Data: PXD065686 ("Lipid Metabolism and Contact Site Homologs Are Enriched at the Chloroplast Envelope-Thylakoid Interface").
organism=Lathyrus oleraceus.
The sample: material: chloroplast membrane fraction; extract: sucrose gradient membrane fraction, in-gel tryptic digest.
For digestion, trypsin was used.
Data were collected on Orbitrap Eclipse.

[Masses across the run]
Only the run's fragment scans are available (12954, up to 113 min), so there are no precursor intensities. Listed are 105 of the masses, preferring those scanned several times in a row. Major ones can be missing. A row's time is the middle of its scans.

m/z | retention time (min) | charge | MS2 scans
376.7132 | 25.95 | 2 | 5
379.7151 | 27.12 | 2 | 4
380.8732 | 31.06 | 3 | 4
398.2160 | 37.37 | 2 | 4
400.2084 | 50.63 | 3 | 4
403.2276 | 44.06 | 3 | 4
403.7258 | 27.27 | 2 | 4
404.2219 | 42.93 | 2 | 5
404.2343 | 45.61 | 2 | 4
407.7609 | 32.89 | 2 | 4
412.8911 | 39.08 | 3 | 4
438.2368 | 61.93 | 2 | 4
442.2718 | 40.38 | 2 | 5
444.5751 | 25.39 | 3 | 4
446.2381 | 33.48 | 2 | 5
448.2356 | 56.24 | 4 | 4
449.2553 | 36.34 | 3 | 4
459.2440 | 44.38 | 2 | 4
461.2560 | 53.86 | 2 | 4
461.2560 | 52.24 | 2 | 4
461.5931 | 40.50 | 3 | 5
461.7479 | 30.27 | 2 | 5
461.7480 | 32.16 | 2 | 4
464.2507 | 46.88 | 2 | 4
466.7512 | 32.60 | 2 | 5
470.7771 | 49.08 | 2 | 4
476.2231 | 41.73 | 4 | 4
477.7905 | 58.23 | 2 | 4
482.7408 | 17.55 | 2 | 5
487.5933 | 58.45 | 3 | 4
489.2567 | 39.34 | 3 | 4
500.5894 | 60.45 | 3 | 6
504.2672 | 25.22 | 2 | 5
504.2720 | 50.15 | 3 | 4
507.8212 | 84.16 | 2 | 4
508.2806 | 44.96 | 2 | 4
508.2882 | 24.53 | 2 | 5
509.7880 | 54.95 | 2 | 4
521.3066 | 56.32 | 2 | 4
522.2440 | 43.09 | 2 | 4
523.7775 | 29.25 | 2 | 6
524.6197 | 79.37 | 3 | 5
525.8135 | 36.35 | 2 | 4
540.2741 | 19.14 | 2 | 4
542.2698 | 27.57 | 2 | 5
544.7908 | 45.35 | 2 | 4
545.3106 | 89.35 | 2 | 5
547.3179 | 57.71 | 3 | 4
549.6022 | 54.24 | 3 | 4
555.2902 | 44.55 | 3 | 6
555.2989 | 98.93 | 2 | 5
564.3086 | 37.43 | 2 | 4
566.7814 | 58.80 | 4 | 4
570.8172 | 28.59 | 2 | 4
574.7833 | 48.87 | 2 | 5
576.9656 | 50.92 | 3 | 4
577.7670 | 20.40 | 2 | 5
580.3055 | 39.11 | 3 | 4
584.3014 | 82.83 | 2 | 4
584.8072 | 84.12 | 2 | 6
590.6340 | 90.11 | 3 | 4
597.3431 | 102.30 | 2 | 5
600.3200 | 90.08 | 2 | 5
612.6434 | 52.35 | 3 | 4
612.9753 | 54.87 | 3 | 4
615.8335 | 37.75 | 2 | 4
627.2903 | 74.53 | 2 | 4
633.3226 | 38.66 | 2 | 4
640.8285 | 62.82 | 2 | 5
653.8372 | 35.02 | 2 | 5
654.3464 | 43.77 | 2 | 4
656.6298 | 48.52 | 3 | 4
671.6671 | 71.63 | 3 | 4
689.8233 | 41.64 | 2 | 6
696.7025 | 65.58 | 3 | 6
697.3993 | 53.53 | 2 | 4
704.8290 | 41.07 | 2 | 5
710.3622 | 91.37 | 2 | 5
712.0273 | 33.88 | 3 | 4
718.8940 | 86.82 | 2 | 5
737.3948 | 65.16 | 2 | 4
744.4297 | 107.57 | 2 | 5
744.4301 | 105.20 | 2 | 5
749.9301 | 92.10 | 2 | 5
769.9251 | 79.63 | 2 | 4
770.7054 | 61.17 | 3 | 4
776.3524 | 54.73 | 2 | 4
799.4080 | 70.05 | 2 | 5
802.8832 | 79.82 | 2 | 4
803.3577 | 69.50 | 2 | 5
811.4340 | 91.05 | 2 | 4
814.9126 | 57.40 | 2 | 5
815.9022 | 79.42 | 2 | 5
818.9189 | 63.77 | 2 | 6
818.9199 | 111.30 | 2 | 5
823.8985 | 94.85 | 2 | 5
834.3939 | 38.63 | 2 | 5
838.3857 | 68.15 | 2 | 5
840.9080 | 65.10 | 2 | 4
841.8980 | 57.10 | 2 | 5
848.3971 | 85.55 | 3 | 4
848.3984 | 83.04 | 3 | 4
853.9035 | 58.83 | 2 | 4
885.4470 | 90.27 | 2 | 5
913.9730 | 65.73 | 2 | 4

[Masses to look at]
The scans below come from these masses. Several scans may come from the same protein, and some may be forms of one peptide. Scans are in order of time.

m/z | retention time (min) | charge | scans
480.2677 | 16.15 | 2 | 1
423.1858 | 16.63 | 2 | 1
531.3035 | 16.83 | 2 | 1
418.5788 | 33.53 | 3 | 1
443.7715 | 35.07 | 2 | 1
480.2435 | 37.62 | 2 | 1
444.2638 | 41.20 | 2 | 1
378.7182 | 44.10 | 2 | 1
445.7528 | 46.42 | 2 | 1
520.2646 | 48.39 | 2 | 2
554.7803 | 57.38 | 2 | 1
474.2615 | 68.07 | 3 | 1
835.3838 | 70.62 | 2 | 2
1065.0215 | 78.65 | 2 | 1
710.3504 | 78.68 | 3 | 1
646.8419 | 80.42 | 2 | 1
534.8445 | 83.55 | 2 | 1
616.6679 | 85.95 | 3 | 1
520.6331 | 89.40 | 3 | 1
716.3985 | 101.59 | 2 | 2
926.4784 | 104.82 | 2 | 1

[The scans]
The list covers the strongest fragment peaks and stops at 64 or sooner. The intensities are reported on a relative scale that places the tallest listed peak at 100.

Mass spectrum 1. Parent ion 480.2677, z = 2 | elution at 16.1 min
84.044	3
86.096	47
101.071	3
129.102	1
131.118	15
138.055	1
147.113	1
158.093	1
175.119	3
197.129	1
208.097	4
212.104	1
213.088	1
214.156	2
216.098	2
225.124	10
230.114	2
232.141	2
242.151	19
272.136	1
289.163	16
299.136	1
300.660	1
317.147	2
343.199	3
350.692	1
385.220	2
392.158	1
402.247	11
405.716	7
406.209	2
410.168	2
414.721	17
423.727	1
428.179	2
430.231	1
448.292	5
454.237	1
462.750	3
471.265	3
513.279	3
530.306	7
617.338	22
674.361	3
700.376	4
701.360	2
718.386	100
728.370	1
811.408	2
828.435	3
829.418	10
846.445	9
Peptide: IQTSQIGGR, 99%
From: Uncharacterized protein (KIW84_043268, A0A9D5AUG2)
Interpreted peaks:
84.044	3	imm(Q-NH3)
86.096	47	imm(L/I)
101.071	3	imm(Q)
129.102	1	?
131.118	15	?
138.055	1	?
147.113	1	?
158.093	1	y1-NH3
175.119	3	y1
197.129	1	?
208.097	4	?
212.104	1	QT-H2O internal
213.088	1	?
214.156	2	a2
216.098	2	SQ internal
225.124	10	b2-NH3
230.114	2	QT internal
232.141	2	y2
242.151	19	b2
272.136	1	y3-NH3
289.163	16	y3
299.136	1	QTS-H2O internal
300.660	1	y6-NH3++
317.147	2	QTS internal
343.199	3	b3
350.692	1	y7-H2O++
385.220	2	y4-NH3
392.158	1	?
402.247	11	y4
405.716	7	?
406.209	2	?
410.168	2	?
414.721	17	y8-H2O++
423.727	1	y8++
428.179	2	?
430.231	1	b4
448.292	5	?
454.237	1	?
462.750	3	?
471.265	3	parent-H2O++
513.279	3	y5-NH3
530.306	7	y5
617.338	22	y6
674.361	3	?
700.376	4	y7-H2O
701.360	2	y7-NH3
718.386	100	y7
728.370	1	?
811.408	2	?
828.435	3	y8-H2O
829.418	10	y8-NH3
846.445	9	y8

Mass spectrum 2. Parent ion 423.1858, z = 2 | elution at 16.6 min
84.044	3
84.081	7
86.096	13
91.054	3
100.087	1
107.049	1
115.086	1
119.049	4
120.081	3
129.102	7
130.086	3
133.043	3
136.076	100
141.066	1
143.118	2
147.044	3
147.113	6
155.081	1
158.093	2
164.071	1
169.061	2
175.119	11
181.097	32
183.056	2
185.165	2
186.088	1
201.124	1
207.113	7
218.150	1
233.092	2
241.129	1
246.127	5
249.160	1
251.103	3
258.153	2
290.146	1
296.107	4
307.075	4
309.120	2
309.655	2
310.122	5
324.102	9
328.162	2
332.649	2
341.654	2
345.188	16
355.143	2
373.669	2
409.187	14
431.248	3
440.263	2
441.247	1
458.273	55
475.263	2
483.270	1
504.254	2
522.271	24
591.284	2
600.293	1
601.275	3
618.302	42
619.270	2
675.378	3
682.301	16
Peptide: no confident match

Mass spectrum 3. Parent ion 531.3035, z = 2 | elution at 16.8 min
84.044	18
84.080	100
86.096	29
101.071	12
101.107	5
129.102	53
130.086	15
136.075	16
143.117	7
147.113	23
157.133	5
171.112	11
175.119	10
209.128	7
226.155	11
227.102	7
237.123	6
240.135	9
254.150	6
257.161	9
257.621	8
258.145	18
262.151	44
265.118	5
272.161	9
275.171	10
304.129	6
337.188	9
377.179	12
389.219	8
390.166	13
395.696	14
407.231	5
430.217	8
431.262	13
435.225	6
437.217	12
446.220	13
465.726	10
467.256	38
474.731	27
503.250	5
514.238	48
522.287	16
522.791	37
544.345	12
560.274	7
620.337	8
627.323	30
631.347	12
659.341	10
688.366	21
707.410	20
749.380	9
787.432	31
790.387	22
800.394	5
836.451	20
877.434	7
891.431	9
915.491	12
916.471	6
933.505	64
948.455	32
Peptide: KPEYLGVQK, 99%
From: DUF1499 domain-containing protein (KIW84_076473, A0A9D4VWN0)
Interpreted peaks:
84.044	18	imm(E-H2O)
84.080	100	imm(K-NH3)
86.096	29	imm(L/I)
101.071	12	imm(Q)
101.107	5	a1
129.102	53	y1-H2O
130.086	15	y1-NH3
136.075	16	imm(Y)
143.117	7	?
147.113	23	y1
157.133	5	?
171.112	11	?
175.119	10	?
209.128	7	b2-NH3
226.155	11	b2
227.102	7	?
237.123	6	?
240.135	9	?
254.150	6	?
257.161	9	y2-H2O
257.621	8	?
258.145	18	y2-NH3
262.151	44	?
265.118	5	?
272.161	9	?
275.171	10	y2
304.129	6	?
337.188	9	b3-H2O
377.179	12	?
389.219	8	?
390.166	13	PEY internal
395.696	14	?
407.231	5	?
430.217	8	?
431.262	13	y4
435.225	6	?
437.217	12	?
446.220	13	?
465.726	10	?
467.256	38	y8++
474.731	27	?
503.250	5	PEYL internal
514.238	48	?
522.287	16	?
522.791	37	parent-NH3++
544.345	12	y5
560.274	7	PEYLG internal
620.337	8	?
627.323	30	?
631.347	12	b5
659.341	10	PEYLGV internal
688.366	21	b6
707.410	20	y6
749.380	9	?
787.432	31	b7
790.387	22	?
800.394	5	?
836.451	20	y7
877.434	7	?
891.431	9	?
915.491	12	b8
916.471	6	y8-NH3
933.505	64	y8
948.455	32	?

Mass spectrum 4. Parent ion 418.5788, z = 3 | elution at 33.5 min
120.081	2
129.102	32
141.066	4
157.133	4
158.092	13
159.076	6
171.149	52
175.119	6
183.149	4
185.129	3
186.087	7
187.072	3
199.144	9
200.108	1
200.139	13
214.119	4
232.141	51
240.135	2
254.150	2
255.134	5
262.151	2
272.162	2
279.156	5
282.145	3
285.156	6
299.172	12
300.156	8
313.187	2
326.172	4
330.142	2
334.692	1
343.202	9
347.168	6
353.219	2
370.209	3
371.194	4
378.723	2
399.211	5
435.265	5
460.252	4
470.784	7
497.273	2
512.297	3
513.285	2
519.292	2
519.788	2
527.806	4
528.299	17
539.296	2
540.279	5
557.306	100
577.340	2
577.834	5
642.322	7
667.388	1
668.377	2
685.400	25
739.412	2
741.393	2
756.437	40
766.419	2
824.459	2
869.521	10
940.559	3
Peptide: unidentified
A peptide near this m/z would explain some peaks: VVNALAKPIDGR, charge 3, m/z 418.25; its peaks: 175.119 y1 | 199.144 b2 | 232.141 y2 | 313.187 b3 | 347.168 y3 | 460.252 y4 | 557.306 y5 | 685.400 y6 | 756.437 y7 | 869.521 y8 | 940.559 y9

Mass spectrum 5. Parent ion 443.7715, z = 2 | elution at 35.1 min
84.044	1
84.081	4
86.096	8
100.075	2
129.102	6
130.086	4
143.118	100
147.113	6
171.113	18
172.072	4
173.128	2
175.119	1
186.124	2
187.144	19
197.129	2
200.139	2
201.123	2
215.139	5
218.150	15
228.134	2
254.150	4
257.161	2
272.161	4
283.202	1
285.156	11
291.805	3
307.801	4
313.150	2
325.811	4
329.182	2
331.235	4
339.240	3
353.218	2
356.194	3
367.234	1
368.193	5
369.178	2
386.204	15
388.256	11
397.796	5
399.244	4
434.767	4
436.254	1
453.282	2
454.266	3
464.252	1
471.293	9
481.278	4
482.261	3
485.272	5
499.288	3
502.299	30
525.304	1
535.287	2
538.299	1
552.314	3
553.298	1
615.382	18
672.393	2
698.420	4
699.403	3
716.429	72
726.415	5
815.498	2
Peptide: AVTLNGIAK, 99%
From: Chloroplast stem-loop binding protein of 41 kDa a (KIW84_061687, A0A9D4W580)
Interpreted peaks:
84.044	1	?
84.081	4	imm(K-NH3)
86.096	8	imm(L/I)
100.075	2	?
129.102	6	y1-H2O
130.086	4	y1-NH3
143.118	100	a2
147.113	6	y1
171.113	18	b2
172.072	4	NG internal
173.128	2	?
175.119	1	?
186.124	2	?
187.144	19	TL-CO internal
197.129	2	TL-H2O internal
200.139	2	y2-H2O
201.123	2	y2-NH3
215.139	5	TL internal
218.150	15	y2
228.134	2	LN internal
254.150	4	b3-H2O
257.161	2	?
272.161	4	b3
283.202	1	?
285.156	11	LNG internal
291.805	3	?
307.801	4	?
313.150	2	?
325.811	4	?
329.182	2	TLN internal
331.235	4	y3
339.240	3	?
353.218	2	?
356.194	3	NGIA internal
367.234	1	b4-H2O
368.193	5	?
369.178	2	?
386.204	15	TLNG internal
388.256	11	y4
397.796	5	?
399.244	4	y8-H2O++
434.767	4	parent-H2O++
436.254	1	?
453.282	2	?
454.266	3	?
464.252	1	?
471.293	9	a5
481.278	4	b5-H2O
482.261	3	b5-NH3
485.272	5	y5-NH3
499.288	3	b5
502.299	30	y5
525.304	1	?
535.287	2	?
538.299	1	b6-H2O
552.314	3	?
553.298	1	?
615.382	18	y6
672.393	2	?
698.420	4	y7-H2O
699.403	3	y7-NH3
716.429	72	y7
726.415	5	?
815.498	2	y8

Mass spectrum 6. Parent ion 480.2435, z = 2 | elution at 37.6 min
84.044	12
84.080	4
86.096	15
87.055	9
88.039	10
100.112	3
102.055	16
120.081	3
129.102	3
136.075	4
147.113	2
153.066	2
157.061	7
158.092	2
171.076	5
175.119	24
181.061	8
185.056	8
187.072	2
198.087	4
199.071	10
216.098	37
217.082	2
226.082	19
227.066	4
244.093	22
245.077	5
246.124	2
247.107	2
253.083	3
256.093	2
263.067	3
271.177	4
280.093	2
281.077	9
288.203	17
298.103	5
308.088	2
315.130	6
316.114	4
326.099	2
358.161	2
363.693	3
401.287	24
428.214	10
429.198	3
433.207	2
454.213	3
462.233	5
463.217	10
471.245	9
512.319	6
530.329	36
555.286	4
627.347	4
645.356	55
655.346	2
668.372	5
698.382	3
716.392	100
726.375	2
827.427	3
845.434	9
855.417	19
Peptide: NEADELLR, 99%
From: ATP-dependent Clp protease proteolytic subunit (KIW84_042131, A0A9D4XC21)
Interpreted peaks:
84.044	12	imm(E-H2O)
84.080	4	?
86.096	15	imm(L/I)
87.055	9	a1
88.039	10	imm(D)
100.112	3	?
102.055	16	imm(E)
120.081	3	?
129.102	3	?
136.075	4	?
147.113	2	?
153.066	2	?
157.061	7	?
158.092	2	y1-NH3
171.076	5	?
175.119	24	y1
181.061	8	?
185.056	8	?
187.072	2	AD internal
198.087	4	?
199.071	10	?
216.098	37	a2
217.082	2	DE-CO internal
226.082	19	b2-H2O
227.066	4	b2-NH3
244.093	22	b2
245.077	5	DE internal
246.124	2	?
247.107	2	?
253.083	3	?
256.093	2	?
263.067	3	?
271.177	4	y2-NH3
280.093	2	?
281.077	9	?
288.203	17	y2
298.103	5	b3-NH3
308.088	2	?
315.130	6	b3
316.114	4	EAD internal
326.099	2	?
358.161	2	DEL internal
363.693	3	?
401.287	24	y3
428.214	10	?
429.198	3	ADEL internal
433.207	2	?
454.213	3	?
462.233	5	?
463.217	10	?
471.245	9	DELL internal
512.319	6	y4-H2O
530.329	36	y4
555.286	4	?
627.347	4	y5-H2O
645.356	55	y5
655.346	2	?
668.372	5	?
698.382	3	y6-H2O
716.392	100	y6
726.375	2	?
827.427	3	y7-H2O
845.434	9	y7
855.417	19	?

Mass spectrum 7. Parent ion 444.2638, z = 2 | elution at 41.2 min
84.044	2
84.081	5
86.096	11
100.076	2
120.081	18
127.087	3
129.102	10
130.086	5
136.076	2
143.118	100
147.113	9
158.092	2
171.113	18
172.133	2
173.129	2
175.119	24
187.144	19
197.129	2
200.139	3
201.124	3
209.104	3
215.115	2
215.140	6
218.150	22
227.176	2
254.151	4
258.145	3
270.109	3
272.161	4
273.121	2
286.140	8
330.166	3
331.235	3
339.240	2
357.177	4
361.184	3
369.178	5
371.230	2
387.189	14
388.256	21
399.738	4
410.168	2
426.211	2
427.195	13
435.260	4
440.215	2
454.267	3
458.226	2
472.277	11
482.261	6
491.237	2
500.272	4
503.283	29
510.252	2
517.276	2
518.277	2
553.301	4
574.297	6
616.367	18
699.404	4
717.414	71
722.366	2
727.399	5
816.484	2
Relative to scan 5, this peptide measures about 0.98 Da heavier. Shared peaks include scan 5's b2, b3, y1, y2, y3 and y4. Moved by the same mass: that scan's b5 to 500.272, y5 to 503.283, y6 to 616.367, y7 to 717.414, y8 to 816.484.
Peptide: AVTLN[+0.9840]GIAK, 99%
From: Chloroplast stem-loop binding protein of 41 kDa a (KIW84_061687, A0A9D4W580)
Interpreted peaks:
84.044	2	?
84.081	5	imm(K-NH3)
86.096	11	imm(L/I)
100.076	2	?
120.081	18	?
127.087	3	?
129.102	10	y1-H2O
130.086	5	y1-NH3
136.076	2	?
143.118	100	a2
147.113	9	y1
158.092	2	?
171.113	18	b2
172.133	2	?
173.129	2	?
175.119	24	?
187.144	19	TL-CO internal
197.129	2	TL-H2O internal
200.139	3	y2-H2O
201.124	3	y2-NH3
209.104	3	?
215.115	2	?
215.140	6	TL internal
218.150	22	y2
227.176	2	?
254.151	4	b3-H2O
258.145	3	?
270.109	3	?
272.161	4	b3
273.121	2	?
286.140	8	LN[+0.9840]G internal
330.166	3	TLN[+0.9840] internal
331.235	3	y3
339.240	2	?
357.177	4	N[+0.9840]GIA internal
361.184	3	?
369.178	5	?
371.230	2	y4-NH3
387.189	14	TLN[+0.9840]G internal
388.256	21	y4
399.738	4	y8-H2O++
410.168	2	?
426.211	2	?
427.195	13	?
435.260	4	parent-H2O++
440.215	2	?
454.267	3	?
458.226	2	?
472.277	11	a5
482.261	6	b5-H2O
491.237	2	?
500.272	4	b5
503.283	29	y5
510.252	2	?
517.276	2	?
518.277	2	?
553.301	4	?
574.297	6	?
616.367	18	y6
699.404	4	y7-H2O
717.414	71	y7
722.366	2	?
727.399	5	?
816.484	2	y8

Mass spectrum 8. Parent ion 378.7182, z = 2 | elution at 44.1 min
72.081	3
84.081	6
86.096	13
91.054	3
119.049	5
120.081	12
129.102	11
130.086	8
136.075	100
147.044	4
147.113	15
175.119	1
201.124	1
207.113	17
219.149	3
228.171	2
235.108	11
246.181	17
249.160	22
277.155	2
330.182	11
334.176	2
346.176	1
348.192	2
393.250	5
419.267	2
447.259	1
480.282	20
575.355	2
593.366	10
Peptide: unidentified

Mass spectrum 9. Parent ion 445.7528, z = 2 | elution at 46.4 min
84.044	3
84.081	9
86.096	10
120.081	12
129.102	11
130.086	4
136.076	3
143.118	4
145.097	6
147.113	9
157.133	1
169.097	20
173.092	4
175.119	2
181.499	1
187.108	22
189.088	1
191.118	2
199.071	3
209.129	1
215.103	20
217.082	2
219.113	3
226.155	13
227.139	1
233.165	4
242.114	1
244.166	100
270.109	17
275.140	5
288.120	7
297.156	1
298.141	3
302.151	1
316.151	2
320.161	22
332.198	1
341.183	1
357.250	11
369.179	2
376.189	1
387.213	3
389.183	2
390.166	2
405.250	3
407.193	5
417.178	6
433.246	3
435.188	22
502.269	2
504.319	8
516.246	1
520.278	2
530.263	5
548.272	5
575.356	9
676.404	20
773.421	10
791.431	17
Peptide: VDTAFIPK, 99%
From: Biotin carboxylase (KIW84_070615, A0A9D4VGS8)
Interpreted peaks:
84.044	3	?
84.081	9	imm(K-NH3)
86.096	10	imm(L/I)
120.081	12	imm(F)
129.102	11	y1-H2O
130.086	4	y1-NH3
136.076	3	?
143.118	4	?
145.097	6	TA-CO internal
147.113	9	y1
157.133	1	?
169.097	20	?
173.092	4	TA internal
175.119	2	?
181.499	1	?
187.108	22	a2
189.088	1	DT-CO internal
191.118	2	AF-CO internal
199.071	3	DT-H2O internal
209.129	1	?
215.103	20	b2
217.082	2	DT internal
219.113	3	AF internal
226.155	13	y2-H2O
227.139	1	y2-NH3
233.165	4	?
242.114	1	?
244.166	100	y2
270.109	17	DTA-H2O internal
275.140	5	?
288.120	7	DTA internal
297.156	1	?
298.141	3	b3-H2O
302.151	1	TAF-H2O internal
316.151	2	b3
320.161	22	TAF internal
332.198	1	AFI internal
341.183	1	?
357.250	11	y3
369.179	2	b4-H2O
376.189	1	?
387.213	3	y7-H2O++
389.183	2	?
390.166	2	?
405.250	3	?
407.193	5	?
417.178	6	?
433.246	3	TAFI internal
435.188	22	DTAF internal
502.269	2	?
504.319	8	y4
516.246	1	b5-H2O
520.278	2	?
530.263	5	?
548.272	5	?
575.356	9	y5
676.404	20	y6
773.421	10	y7-H2O
791.431	17	y7

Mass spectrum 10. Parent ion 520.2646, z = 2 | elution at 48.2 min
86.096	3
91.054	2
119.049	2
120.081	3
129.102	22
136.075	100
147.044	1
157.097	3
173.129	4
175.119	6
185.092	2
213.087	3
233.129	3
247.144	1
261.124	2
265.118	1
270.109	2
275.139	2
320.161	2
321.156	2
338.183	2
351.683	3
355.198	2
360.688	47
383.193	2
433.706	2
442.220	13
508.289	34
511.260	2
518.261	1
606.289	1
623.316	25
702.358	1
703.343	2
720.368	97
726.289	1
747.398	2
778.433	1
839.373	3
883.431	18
Peptide: GVYPDGLYR, 99%
From: Beta-glucosidase-like sfr2 (KIW84_040807, A0A9D4X830)
Interpreted peaks:
86.096	3	imm(L/I)
91.054	2	?
119.049	2	?
120.081	3	?
129.102	22	a2
136.075	100	imm(Y)
147.044	1	?
157.097	3	b2
173.129	4	?
175.119	6	y1
185.092	2	PD-CO internal
213.087	3	PD internal
233.129	3	YP-CO internal
247.144	1	?
261.124	2	YP internal
265.118	1	?
270.109	2	PDG internal
275.139	2	?
320.161	2	b3
321.156	2	y2-NH3
338.183	2	y2
351.683	3	y6-H2O++
355.198	2	?
360.688	47	y6++
383.193	2	PDGL internal
433.706	2	y7-NH3++
442.220	13	y7++
508.289	34	y4
511.260	2	parent-H2O++
518.261	1	?
606.289	1	y5-NH3
623.316	25	y5
702.358	1	?
703.343	2	y6-NH3
720.368	97	y6
726.289	1	?
747.398	2	?
778.433	1	?
839.373	3	?
883.431	18	y7

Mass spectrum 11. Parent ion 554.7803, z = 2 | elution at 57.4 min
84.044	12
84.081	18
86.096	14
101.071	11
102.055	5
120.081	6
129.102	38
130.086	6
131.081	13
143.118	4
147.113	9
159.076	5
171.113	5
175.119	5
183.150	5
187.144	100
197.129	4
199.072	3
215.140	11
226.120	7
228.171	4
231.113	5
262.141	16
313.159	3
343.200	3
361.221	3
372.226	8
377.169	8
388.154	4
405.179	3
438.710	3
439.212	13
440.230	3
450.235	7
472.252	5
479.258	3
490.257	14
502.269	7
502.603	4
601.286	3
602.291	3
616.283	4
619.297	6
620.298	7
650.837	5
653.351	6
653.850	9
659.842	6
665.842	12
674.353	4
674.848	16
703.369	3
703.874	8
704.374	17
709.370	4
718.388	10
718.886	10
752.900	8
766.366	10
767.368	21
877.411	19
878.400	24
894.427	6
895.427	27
Peptide: TIQFELDDK, 99%
From: Chloroplast stem-loop binding protein of 41 kDa a (KIW84_061687, A0A9D4W580)
Interpreted peaks:
84.044	12	imm(E-H2O)
84.081	18	imm(K-NH3)
86.096	14	imm(L/I)
101.071	11	imm(Q)
102.055	5	imm(E)
120.081	6	imm(F)
129.102	38	y1-H2O
130.086	6	y1-NH3
131.081	13	?
143.118	4	?
147.113	9	y1
159.076	5	?
171.113	5	?
175.119	5	?
183.150	5	?
187.144	100	a2
197.129	4	b2-H2O
199.072	3	?
215.140	11	b2
226.120	7	?
228.171	4	?
231.113	5	?
262.141	16	y2
313.159	3	?
343.200	3	b3
361.221	3	?
372.226	8	?
377.169	8	y3
388.154	4	?
405.179	3	QFE internal
438.710	3	y7-H2O++
439.212	13	?
440.230	3	?
450.235	7	?
472.252	5	b4-H2O
479.258	3	?
490.257	14	?
502.269	7	?
502.603	4	?
601.286	3	y5-H2O
602.291	3	b5-NH3
616.283	4	?
619.297	6	?
620.298	7	?
650.837	5	?
653.351	6	?
653.850	9	?
659.842	6	?
665.842	12	?
674.353	4	?
674.848	16	?
703.369	3	?
703.874	8	?
704.374	17	?
709.370	4	?
718.388	10	?
718.886	10	?
752.900	8	?
766.366	10	y6
767.368	21	?
877.411	19	y7-NH3
878.400	24	?
894.427	6	y7
895.427	27	?

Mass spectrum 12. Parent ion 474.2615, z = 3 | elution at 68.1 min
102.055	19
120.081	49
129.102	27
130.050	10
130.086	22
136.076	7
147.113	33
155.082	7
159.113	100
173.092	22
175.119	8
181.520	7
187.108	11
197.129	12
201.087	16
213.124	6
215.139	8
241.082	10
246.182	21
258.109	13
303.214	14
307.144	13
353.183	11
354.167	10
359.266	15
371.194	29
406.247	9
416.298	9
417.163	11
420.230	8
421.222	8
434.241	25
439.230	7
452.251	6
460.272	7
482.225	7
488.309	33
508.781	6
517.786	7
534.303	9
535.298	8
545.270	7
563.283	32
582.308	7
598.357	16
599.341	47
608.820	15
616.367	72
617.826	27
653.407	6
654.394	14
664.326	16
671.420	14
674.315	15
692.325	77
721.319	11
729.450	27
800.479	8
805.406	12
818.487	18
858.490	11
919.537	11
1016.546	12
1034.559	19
Peptide: KFSAEEIQELVK, 99%
From: Thioredoxin domain-containing protein (KIW84_056158, A0A9D4WYK3)
Interpreted peaks:
102.055	19	imm(E)
120.081	49	imm(F)
129.102	27	y1-H2O
130.050	10	?
130.086	22	y1-NH3
136.076	7	?
147.113	33	y1
155.082	7	?
159.113	100	?
173.092	22	AE-CO internal
175.119	8	?
181.520	7	?
187.108	11	?
197.129	12	?
201.087	16	AE internal
213.124	6	?
215.139	8	?
241.082	10	?
246.182	21	y2
258.109	13	QE internal
303.214	14	?
307.144	13	?
353.183	11	EIQ-H2O internal
354.167	10	?
359.266	15	y3
371.194	29	EIQ internal
406.247	9	a4
416.298	9	?
417.163	11	SAEE internal
420.230	8	?
421.222	8	?
434.241	25	b4
439.230	7	?
452.251	6	?
460.272	7	?
482.225	7	?
488.309	33	y4
508.781	6	?
517.786	7	?
534.303	9	?
535.298	8	?
545.270	7	b5-H2O
563.283	32	b5
582.308	7	?
598.357	16	y5-H2O
599.341	47	y5-NH3
608.820	15	?
616.367	72	y5
617.826	27	?
653.407	6	?
654.394	14	?
664.326	16	?
671.420	14	?
674.315	15	b6-H2O
692.325	77	b6
721.319	11	?
729.450	27	y6
800.479	8	?
805.406	12	b7
818.487	18	?
858.490	11	y7
919.537	11	?
1016.546	12	?
1034.559	19	?

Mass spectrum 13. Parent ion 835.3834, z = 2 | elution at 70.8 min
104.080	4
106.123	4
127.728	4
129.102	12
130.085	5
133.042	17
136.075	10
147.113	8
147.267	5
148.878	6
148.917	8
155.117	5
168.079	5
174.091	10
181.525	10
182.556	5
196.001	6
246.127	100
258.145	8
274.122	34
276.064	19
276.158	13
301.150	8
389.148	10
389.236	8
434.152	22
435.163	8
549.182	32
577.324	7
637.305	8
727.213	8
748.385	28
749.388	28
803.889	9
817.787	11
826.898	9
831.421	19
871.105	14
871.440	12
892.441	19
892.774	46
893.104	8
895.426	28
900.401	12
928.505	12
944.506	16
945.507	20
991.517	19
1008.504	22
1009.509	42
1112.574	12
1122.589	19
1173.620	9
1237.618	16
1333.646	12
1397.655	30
Peptide: C[+57.0215]LC[+57.0215]DILM[+15.9949]GNSTIEK, 99%
From: Protein NLRC3 (KIW84_023345, A0A9D4YDX6)
Interpreted peaks:
104.080	4	?
106.123	4	?
127.728	4	?
129.102	12	y1-H2O
130.085	5	y1-NH3
133.042	17	a1
136.075	10	?
147.113	8	y1
147.267	5	?
148.878	6	?
148.917	8	?
155.117	5	?
168.079	5	?
174.091	10	?
181.525	10	?
182.556	5	?
196.001	6	?
246.127	100	a2
258.145	8	y2-H2O
274.122	34	b2
276.064	19	?
276.158	13	y2
301.150	8	?
389.148	10	LC[+57.0215]D internal
389.236	8	y3
434.152	22	b3
435.163	8	?
549.182	32	b4
577.324	7	y5
637.305	8	?
727.213	8	?
748.385	28	y7
749.388	28	?
803.889	9	?
817.787	11	?
826.898	9	?
831.421	19	y8-CH4SO
871.105	14	?
871.440	12	?
892.441	19	?
892.774	46	?
893.104	8	?
895.426	28	y8
900.401	12	?
928.505	12	?
944.506	16	y9-CH4SO
945.507	20	?
991.517	19	?
1008.504	22	y9
1009.509	42	?
1112.574	12	?
1122.589	19	?
1173.620	9	?
1237.618	16	?
1333.646	12	?
1397.655	30	?

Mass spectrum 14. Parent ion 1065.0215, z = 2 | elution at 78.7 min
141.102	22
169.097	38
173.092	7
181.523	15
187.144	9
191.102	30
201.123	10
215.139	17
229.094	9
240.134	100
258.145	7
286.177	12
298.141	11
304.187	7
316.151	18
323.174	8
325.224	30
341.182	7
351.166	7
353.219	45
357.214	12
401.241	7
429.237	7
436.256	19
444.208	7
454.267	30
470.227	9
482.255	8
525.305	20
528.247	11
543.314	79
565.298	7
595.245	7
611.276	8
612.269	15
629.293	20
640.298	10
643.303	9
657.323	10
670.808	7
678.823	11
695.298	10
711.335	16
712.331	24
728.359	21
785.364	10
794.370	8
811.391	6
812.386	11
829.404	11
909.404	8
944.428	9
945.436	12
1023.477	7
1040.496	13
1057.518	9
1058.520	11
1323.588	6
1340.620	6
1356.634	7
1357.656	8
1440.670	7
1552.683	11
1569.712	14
Peptide: VTDLNNATDLNNATEPAALTA, 99%
From: Biotin carboxylase (KIW84_070615, A0A9D4VGS8)
Interpreted peaks:
141.102	22	?
169.097	38	?
173.092	7	y2-H2O
181.523	15	?
187.144	9	?
191.102	30	y2
201.123	10	b2
215.139	17	?
229.094	9	?
240.134	100	PAA internal
258.145	7	?
286.177	12	y3-H2O
298.141	11	b3-H2O
304.187	7	y3
316.151	18	b3
323.174	8	?
325.224	30	?
341.182	7	?
351.166	7	?
353.219	45	PAAL internal
357.214	12	y4-H2O
401.241	7	a4
429.237	7	b4
436.256	19	?
444.208	7	TDLN internal
454.267	30	PAALT internal
470.227	9	?
482.255	8	?
525.305	20	y6-H2O
528.247	11	?
543.314	79	y6
565.298	7	?
595.245	7	?
611.276	8	?
612.269	15	?
629.293	20	?
640.298	10	b6-NH3
643.303	9	?
657.323	10	b6
670.808	7	?
678.823	11	?
695.298	10	?
711.335	16	b7-NH3
712.331	24	?
728.359	21	b7
785.364	10	?
794.370	8	?
811.391	6	b8-H2O
812.386	11	b8-NH3
829.404	11	b8
909.404	8	?
944.428	9	b9
945.436	12	?
1023.477	7	?
1040.496	13	b10-NH3
1057.518	9	b10
1058.520	11	b10 M+1
1323.588	6	?
1340.620	6	?
1356.634	7	b13
1357.656	8	?
1440.670	7	b14-NH3
1552.683	11	?
1569.712	14	b15-NH3

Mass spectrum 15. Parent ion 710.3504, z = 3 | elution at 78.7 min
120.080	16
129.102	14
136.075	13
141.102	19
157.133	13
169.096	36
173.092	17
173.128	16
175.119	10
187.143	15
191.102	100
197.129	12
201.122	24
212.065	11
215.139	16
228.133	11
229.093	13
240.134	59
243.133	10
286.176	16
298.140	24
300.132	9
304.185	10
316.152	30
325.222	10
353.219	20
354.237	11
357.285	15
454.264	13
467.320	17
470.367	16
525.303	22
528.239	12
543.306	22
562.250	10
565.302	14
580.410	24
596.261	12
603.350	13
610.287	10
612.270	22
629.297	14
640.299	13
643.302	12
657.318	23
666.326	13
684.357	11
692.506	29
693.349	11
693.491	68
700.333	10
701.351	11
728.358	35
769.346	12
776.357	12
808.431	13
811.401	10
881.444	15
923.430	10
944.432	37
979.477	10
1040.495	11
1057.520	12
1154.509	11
The same neutral mass as scan 14, at another charge and at about the same time. The peaks in common include that scan's b3, b6, b7, b9, b10, y2, y3 and y6.
Peptide: VTDLNNATDLNNATEPAALTA, 90%
From: Biotin carboxylase (KIW84_070615, A0A9D4VGS8)
Interpreted peaks:
120.080	16	?
129.102	14	?
136.075	13	?
141.102	19	?
157.133	13	?
169.096	36	?
173.092	17	y2-H2O
173.128	16	a2
175.119	10	?
187.143	15	?
191.102	100	y2
197.129	12	?
201.122	24	b2
212.065	11	?
215.139	16	?
228.133	11	?
229.093	13	?
240.134	59	PAA internal
243.133	10	?
286.176	16	y3-H2O
298.140	24	b3-H2O
300.132	9	NNA internal
304.185	10	y3
316.152	30	b3
325.222	10	?
353.219	20	PAAL internal
354.237	11	?
357.285	15	?
454.264	13	PAALT internal
467.320	17	?
470.367	16	?
525.303	22	y6-H2O
528.239	12	?
543.306	22	y6
562.250	10	?
565.302	14	?
580.410	24	?
596.261	12	?
603.350	13	?
610.287	10	?
612.270	22	?
629.297	14	?
640.299	13	b6-NH3
643.302	12	?
657.318	23	b6
666.326	13	?
684.357	11	?
692.506	29	?
693.349	11	?
693.491	68	?
700.333	10	?
701.351	11	?
728.358	35	b7
769.346	12	?
776.357	12	?
808.431	13	?
811.401	10	b8-H2O
881.444	15	?
923.430	10	?
944.432	37	b9
979.477	10	?
1040.495	11	b10-NH3
1057.520	12	b10
1154.509	11	?

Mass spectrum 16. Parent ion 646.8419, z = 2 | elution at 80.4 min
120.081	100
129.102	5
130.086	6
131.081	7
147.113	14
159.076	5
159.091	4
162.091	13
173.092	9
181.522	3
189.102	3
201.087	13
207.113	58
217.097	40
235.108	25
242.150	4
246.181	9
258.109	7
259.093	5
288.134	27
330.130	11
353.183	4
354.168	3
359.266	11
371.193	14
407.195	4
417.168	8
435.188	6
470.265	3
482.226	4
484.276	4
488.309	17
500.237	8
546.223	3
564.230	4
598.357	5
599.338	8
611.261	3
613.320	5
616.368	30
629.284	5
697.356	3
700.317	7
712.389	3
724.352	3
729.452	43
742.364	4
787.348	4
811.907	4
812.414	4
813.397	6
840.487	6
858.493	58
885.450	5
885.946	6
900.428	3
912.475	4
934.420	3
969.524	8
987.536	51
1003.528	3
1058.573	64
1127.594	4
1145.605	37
Relative to scan 12, the neutral mass is about 128.09 Da lighter. Recurring here: that scan's y1, y2, y3, y4, y5, y6 and y7. Moved by the same mass: scan 12's b5 to 435.188 (b4 here), b6 to 564.230 (b5 here).
Peptide: FSAEEIQELVK, 99%
From: Thioredoxin domain-containing protein (KIW84_056158, A0A9D4WYK3)
Interpreted peaks:
120.081	100	imm(F)
129.102	5	y1-H2O
130.086	6	y1-NH3
131.081	7	SA-CO internal
147.113	14	y1
159.076	5	SA internal
159.091	4	?
162.091	13	?
173.092	9	AE-CO internal
181.522	3	?
189.102	3	?
201.087	13	AE internal
207.113	58	a2
217.097	40	b2-H2O
235.108	25	b2
242.150	4	IQ internal
246.181	9	y2
258.109	7	QE internal
259.093	5	EE internal
288.134	27	b3-H2O
330.130	11	AEE internal
353.183	4	EIQ-H2O internal
354.168	3	?
359.266	11	y3
371.193	14	EIQ internal
407.195	4	a4
417.168	8	?
435.188	6	b4
470.265	3	QELV internal
482.226	4	?
484.276	4	IQEL internal
488.309	17	y4
500.237	8	EEIQ internal
546.223	3	b5-H2O
564.230	4	b5
598.357	5	y5-H2O
599.338	8	y5-NH3
611.261	3	?
613.320	5	?
616.368	30	y5
629.284	5	?
697.356	3	?
700.317	7	?
712.389	3	?
724.352	3	?
729.452	43	y6
742.364	4	?
787.348	4	?
811.907	4	?
812.414	4	?
813.397	6	?
840.487	6	y7-H2O
858.493	58	y7
885.450	5	?
885.946	6	?
900.428	3	?
912.475	4	?
934.420	3	b8
969.524	8	y8-H2O
987.536	51	y8
1003.528	3	?
1058.573	64	y9
1127.594	4	y10-H2O
1145.605	37	y10

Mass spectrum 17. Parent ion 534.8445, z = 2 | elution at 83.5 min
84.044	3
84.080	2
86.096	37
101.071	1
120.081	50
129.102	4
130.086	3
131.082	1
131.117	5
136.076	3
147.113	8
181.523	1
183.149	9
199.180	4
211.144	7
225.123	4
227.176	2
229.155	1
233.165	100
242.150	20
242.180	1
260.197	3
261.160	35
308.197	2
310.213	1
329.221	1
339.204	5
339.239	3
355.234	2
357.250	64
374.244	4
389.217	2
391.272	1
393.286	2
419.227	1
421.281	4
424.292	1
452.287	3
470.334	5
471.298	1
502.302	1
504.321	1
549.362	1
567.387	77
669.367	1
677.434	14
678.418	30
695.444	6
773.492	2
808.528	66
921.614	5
Peptide: FIIQPLPLK, 99%
From: Beta-glucosidase-like sfr2 (KIW84_040807, A0A9D4X830)
Interpreted peaks:
84.044	3	imm(Q-NH3)
84.080	2	imm(K-NH3)
86.096	37	imm(L/I)
101.071	1	imm(Q)
120.081	50	imm(F)
129.102	4	y1-H2O
130.086	3	y1-NH3
131.082	1	?
131.117	5	?
136.076	3	?
147.113	8	y1
181.523	1	?
183.149	9	PL-CO internal
199.180	4	II-CO internal
211.144	7	PL internal
225.123	4	?
227.176	2	II internal
229.155	1	?
233.165	100	a2
242.150	20	IQ internal
242.180	1	?
260.197	3	y2
261.160	35	b2
308.197	2	PLP internal
310.213	1	?
329.221	1	?
339.204	5	IQP internal
339.239	3	y3-H2O
355.234	2	IIQ internal
357.250	64	y3
374.244	4	b3
389.217	2	?
391.272	1	?
393.286	2	?
419.227	1	?
421.281	4	PLPL internal
424.292	1	?
452.287	3	IIQP internal
470.334	5	y4
471.298	1	?
502.302	1	b4
504.321	1	?
549.362	1	?
567.387	77	y5
669.367	1	?
677.434	14	?
678.418	30	y6-NH3
695.444	6	y6
773.492	2	?
808.528	66	y7
921.614	5	y8

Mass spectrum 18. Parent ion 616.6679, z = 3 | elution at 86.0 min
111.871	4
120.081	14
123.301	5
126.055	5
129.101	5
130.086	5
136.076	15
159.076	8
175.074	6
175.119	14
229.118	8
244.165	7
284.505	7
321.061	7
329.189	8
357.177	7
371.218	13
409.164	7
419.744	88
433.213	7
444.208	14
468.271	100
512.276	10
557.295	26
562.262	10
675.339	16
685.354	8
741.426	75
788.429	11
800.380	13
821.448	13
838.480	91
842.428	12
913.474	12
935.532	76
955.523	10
Peptide: LDTNLIDGAPPPNILER, 99%
From: Uncharacterized protein (KIW84_043268, A0A9D5AUG2)
Interpreted peaks:
111.871	4	?
120.081	14	?
123.301	5	?
126.055	5	?
129.101	5	?
130.086	5	?
136.076	15	?
159.076	8	?
175.074	6	?
175.119	14	y1
229.118	8	b2
244.165	7	?
284.505	7	?
321.061	7	?
329.189	8	?
357.177	7	IDGA internal
371.218	13	y6++
409.164	7	?
419.744	88	y7++
433.213	7	?
444.208	14	b4
468.271	100	y8++
512.276	10	?
557.295	26	b5
562.262	10	?
675.339	16	?
685.354	8	?
741.426	75	y6
788.429	11	?
800.380	13	?
821.448	13	y7-NH3
838.480	91	y7
842.428	12	b8
913.474	12	b9
935.532	76	y8
955.523	10	?

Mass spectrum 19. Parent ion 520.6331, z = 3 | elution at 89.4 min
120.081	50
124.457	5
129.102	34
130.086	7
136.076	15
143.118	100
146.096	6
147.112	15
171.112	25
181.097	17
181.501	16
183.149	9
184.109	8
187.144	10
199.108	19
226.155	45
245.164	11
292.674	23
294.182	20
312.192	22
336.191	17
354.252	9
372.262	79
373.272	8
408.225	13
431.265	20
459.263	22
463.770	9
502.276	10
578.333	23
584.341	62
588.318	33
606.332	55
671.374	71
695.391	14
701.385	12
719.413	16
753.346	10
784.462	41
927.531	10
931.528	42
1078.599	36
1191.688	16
Peptide: GLPTLFFISPDPKK, 99%
From: Thioredoxin domain-containing protein (KIW84_056158, A0A9D4WYK3)
Interpreted peaks:
120.081	50	imm(F)
124.457	5	?
129.102	34	y1-H2O
130.086	7	y1-NH3
136.076	15	?
143.118	100	a2
146.096	6	?
147.112	15	y1
171.112	25	b2
181.097	17	PT-H2O internal
181.501	16	?
183.149	9	?
184.109	8	?
187.144	10	?
199.108	19	PT internal
226.155	45	PK internal
245.164	11	?
292.674	23	y5++
294.182	20	LPT-H2O internal
312.192	22	LPT internal
336.191	17	y6++
354.252	9	y3-H2O
372.262	79	y3
373.272	8	?
408.225	13	?
431.265	20	?
459.263	22	PTLF internal
463.770	9	?
502.276	10	?
578.333	23	?
584.341	62	y5
588.318	33	?
606.332	55	PTLFF internal
671.374	71	y6
695.391	14	y12++
701.385	12	?
719.413	16	PTLFFI internal
753.346	10	?
784.462	41	y7
927.531	10	?
931.528	42	y8
1078.599	36	y9
1191.688	16	y10

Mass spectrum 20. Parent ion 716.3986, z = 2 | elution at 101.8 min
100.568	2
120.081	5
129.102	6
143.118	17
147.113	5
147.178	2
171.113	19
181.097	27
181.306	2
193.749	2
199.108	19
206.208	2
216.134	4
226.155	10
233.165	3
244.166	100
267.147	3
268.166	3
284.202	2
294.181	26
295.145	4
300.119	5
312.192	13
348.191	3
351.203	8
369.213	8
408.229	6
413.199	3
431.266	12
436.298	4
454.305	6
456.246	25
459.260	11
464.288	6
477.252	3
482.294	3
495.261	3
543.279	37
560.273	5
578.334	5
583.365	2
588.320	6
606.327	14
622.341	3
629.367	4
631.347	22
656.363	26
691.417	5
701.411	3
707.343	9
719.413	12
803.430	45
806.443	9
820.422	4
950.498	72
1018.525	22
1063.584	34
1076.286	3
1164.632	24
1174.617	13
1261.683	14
Compared with scan 19, the neutral mass is about 128.09 Da lighter. Shared peaks include that scan's b2 and y1. Moved by the same mass: that scan's y3 to 244.166 (y2 here), y5 to 456.246 (y4 here), y6 to 543.279 (y5 here), y7 to 656.363 (y6 here), y8 to 803.430 (y7 here).
Peptide: GLPTLFFISPDPK, 99%
From: Thioredoxin domain-containing protein (KIW84_056158, A0A9D4WYK3)
Interpreted peaks:
100.568	2	?
120.081	5	imm(F)
129.102	6	y1-H2O
143.118	17	a2
147.113	5	y1
147.178	2	?
171.113	19	b2
181.097	27	PT-H2O internal
181.306	2	?
193.749	2	?
199.108	19	PT internal
206.208	2	?
216.134	4	?
226.155	10	y2-H2O
233.165	3	?
244.166	100	y2
267.147	3	?
268.166	3	b3
284.202	2	?
294.181	26	LPT-H2O internal
295.145	4	FF internal
300.119	5	SPD internal
312.192	13	LPT internal
348.191	3	FIS internal
351.203	8	b4-H2O
369.213	8	b4
408.229	6	LFF internal
413.199	3	?
431.266	12	?
436.298	4	?
454.305	6	a5
456.246	25	y4
459.260	11	PTLF internal
464.288	6	b5-H2O
477.252	3	?
482.294	3	b5
495.261	3	FFIS internal
543.279	37	y5
560.273	5	?
578.334	5	?
583.365	2	?
588.320	6	?
606.327	14	PTLFF internal
622.341	3	y11-H2O++
629.367	4	b6
631.347	22	y11++
656.363	26	y6
691.417	5	?
701.411	3	?
707.343	9	?
719.413	12	PTLFFI internal
803.430	45	y7
806.443	9	?
820.422	4	?
950.498	72	y8
1018.525	22	?
1063.584	34	y9
1076.286	3	?
1164.632	24	y10
1174.617	13	?
1261.683	14	y11

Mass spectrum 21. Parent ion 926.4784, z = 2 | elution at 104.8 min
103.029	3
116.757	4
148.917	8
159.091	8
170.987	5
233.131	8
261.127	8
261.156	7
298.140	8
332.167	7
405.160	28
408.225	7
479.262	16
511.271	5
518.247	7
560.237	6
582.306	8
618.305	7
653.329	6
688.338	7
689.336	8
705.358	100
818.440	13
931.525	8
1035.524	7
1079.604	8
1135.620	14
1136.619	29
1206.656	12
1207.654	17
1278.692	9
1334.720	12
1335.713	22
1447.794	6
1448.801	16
Peptide: WAM[+15.9949]LGAAGFIIPEAFNK, 99%
From: Chlorophyll a-b binding protein, chloroplastic (KIW84_013191, A0A9D5GXR9)
Interpreted peaks:
103.029	3	?
116.757	4	?
148.917	8	?
159.091	8	imm(W)
170.987	5	?
233.131	8	M[+15.9949]L-CO internal
261.127	8	M[+15.9949]L internal
261.156	7	y2
298.140	8	PEA internal
332.167	7	AM[+15.9949]L internal
405.160	28	b3
408.225	7	y3
479.262	16	y4
511.271	5	b5-CH4SO
518.247	7	b4
560.237	6	?
582.306	8	b6-CH4SO
618.305	7	?
653.329	6	?
688.338	7	y6-NH3
689.336	8	?
705.358	100	y6
818.440	13	y7
931.525	8	y8
1035.524	7	?
1079.604	8	?
1135.620	14	y10
1136.619	29	?
1206.656	12	y11
1207.654	17	y11 M+1
1278.692	9	?
1334.720	12	y13
1335.713	22	?
1447.794	6	y14
1448.801	16	?

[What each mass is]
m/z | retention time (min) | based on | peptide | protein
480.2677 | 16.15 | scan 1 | IQTSQIGGR | Uncharacterized protein (A0A9D5AUG2)
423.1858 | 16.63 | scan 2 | unlabelled | -
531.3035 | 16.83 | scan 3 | KPEYLGVQK | DUF1499 domain-containing protein (A0A9D4VWN0)
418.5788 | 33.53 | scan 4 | unlabelled | -
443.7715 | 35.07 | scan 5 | AVTLNGIAK | Chloroplast stem-loop binding protein of 41 kDa a (A0A9D4W580)
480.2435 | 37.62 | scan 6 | NEADELLR | ATP-dependent Clp protease proteolytic subunit (A0A9D4XC21)
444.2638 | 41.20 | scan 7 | AVTLN[+0.9840]GIAK | Chloroplast stem-loop binding protein of 41 kDa a (A0A9D4W580)
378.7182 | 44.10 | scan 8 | unlabelled | -
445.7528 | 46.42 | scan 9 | VDTAFIPK | Biotin carboxylase (A0A9D4VGS8)
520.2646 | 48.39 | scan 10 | GVYPDGLYR | Beta-glucosidase-like sfr2 (A0A9D4X830)
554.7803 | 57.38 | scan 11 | TIQFELDDK | Chloroplast stem-loop binding protein of 41 kDa a (A0A9D4W580)
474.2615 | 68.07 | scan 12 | KFSAEEIQELVK | Thioredoxin domain-containing protein (A0A9D4WYK3)
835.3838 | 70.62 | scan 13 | C[+57.0215]LC[+57.0215]DILM[+15.9949]GNSTIEK | Protein NLRC3 (A0A9D4YDX6)
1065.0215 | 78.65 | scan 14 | VTDLNNATDLNNATEPAALTA | Biotin carboxylase (A0A9D4VGS8)
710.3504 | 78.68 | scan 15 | VTDLNNATDLNNATEPAALTA | Biotin carboxylase (A0A9D4VGS8)
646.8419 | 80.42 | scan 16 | FSAEEIQELVK | Thioredoxin domain-containing protein (A0A9D4WYK3)
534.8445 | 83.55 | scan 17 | FIIQPLPLK | Beta-glucosidase-like sfr2 (A0A9D4X830)
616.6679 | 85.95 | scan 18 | LDTNLIDGAPPPNILER | Uncharacterized protein (A0A9D5AUG2)
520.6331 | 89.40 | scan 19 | GLPTLFFISPDPKK | Thioredoxin domain-containing protein (A0A9D4WYK3)
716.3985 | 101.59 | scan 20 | GLPTLFFISPDPK | Thioredoxin domain-containing protein (A0A9D4WYK3)
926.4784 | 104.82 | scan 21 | WAM[+15.9949]LGAAGFIIPEAFNK | Chlorophyll a-b binding protein, chloroplastic (A0A9D5GXR9)

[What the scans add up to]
- Scans 1 and 18: 2 peptides of Uncharacterized protein (KIW84_043268, A0A9D5AUG2). These scans cover residues 427-435 and 490-506 of its 551 residues.
- Scans 5, 7 and 11: 2 peptides of Chloroplast stem-loop binding protein of 41 kDa a (KIW84_061687, A0A9D4W580). These scans cover residues 300-308 and 382-390 of its 401 residues.
- Scans 9, 14 and 15: 2 peptides of Biotin carboxylase (KIW84_070615, A0A9D4VGS8). These scans cover residues 508-515 and 534-554 of its 554 residues.
- Scans 10 and 17: 2 peptides of Beta-glucosidase-like sfr2 (KIW84_040807, A0A9D4X830). These scans cover residues 422-430 and 607-615 of its 630 residues.
- Scans 12, 16, 19 and 20: 4 peptides of Thioredoxin domain-containing protein (KIW84_056158, A0A9D4WYK3). These scans cover residues 66-77 and 135-148 of its 170 residues.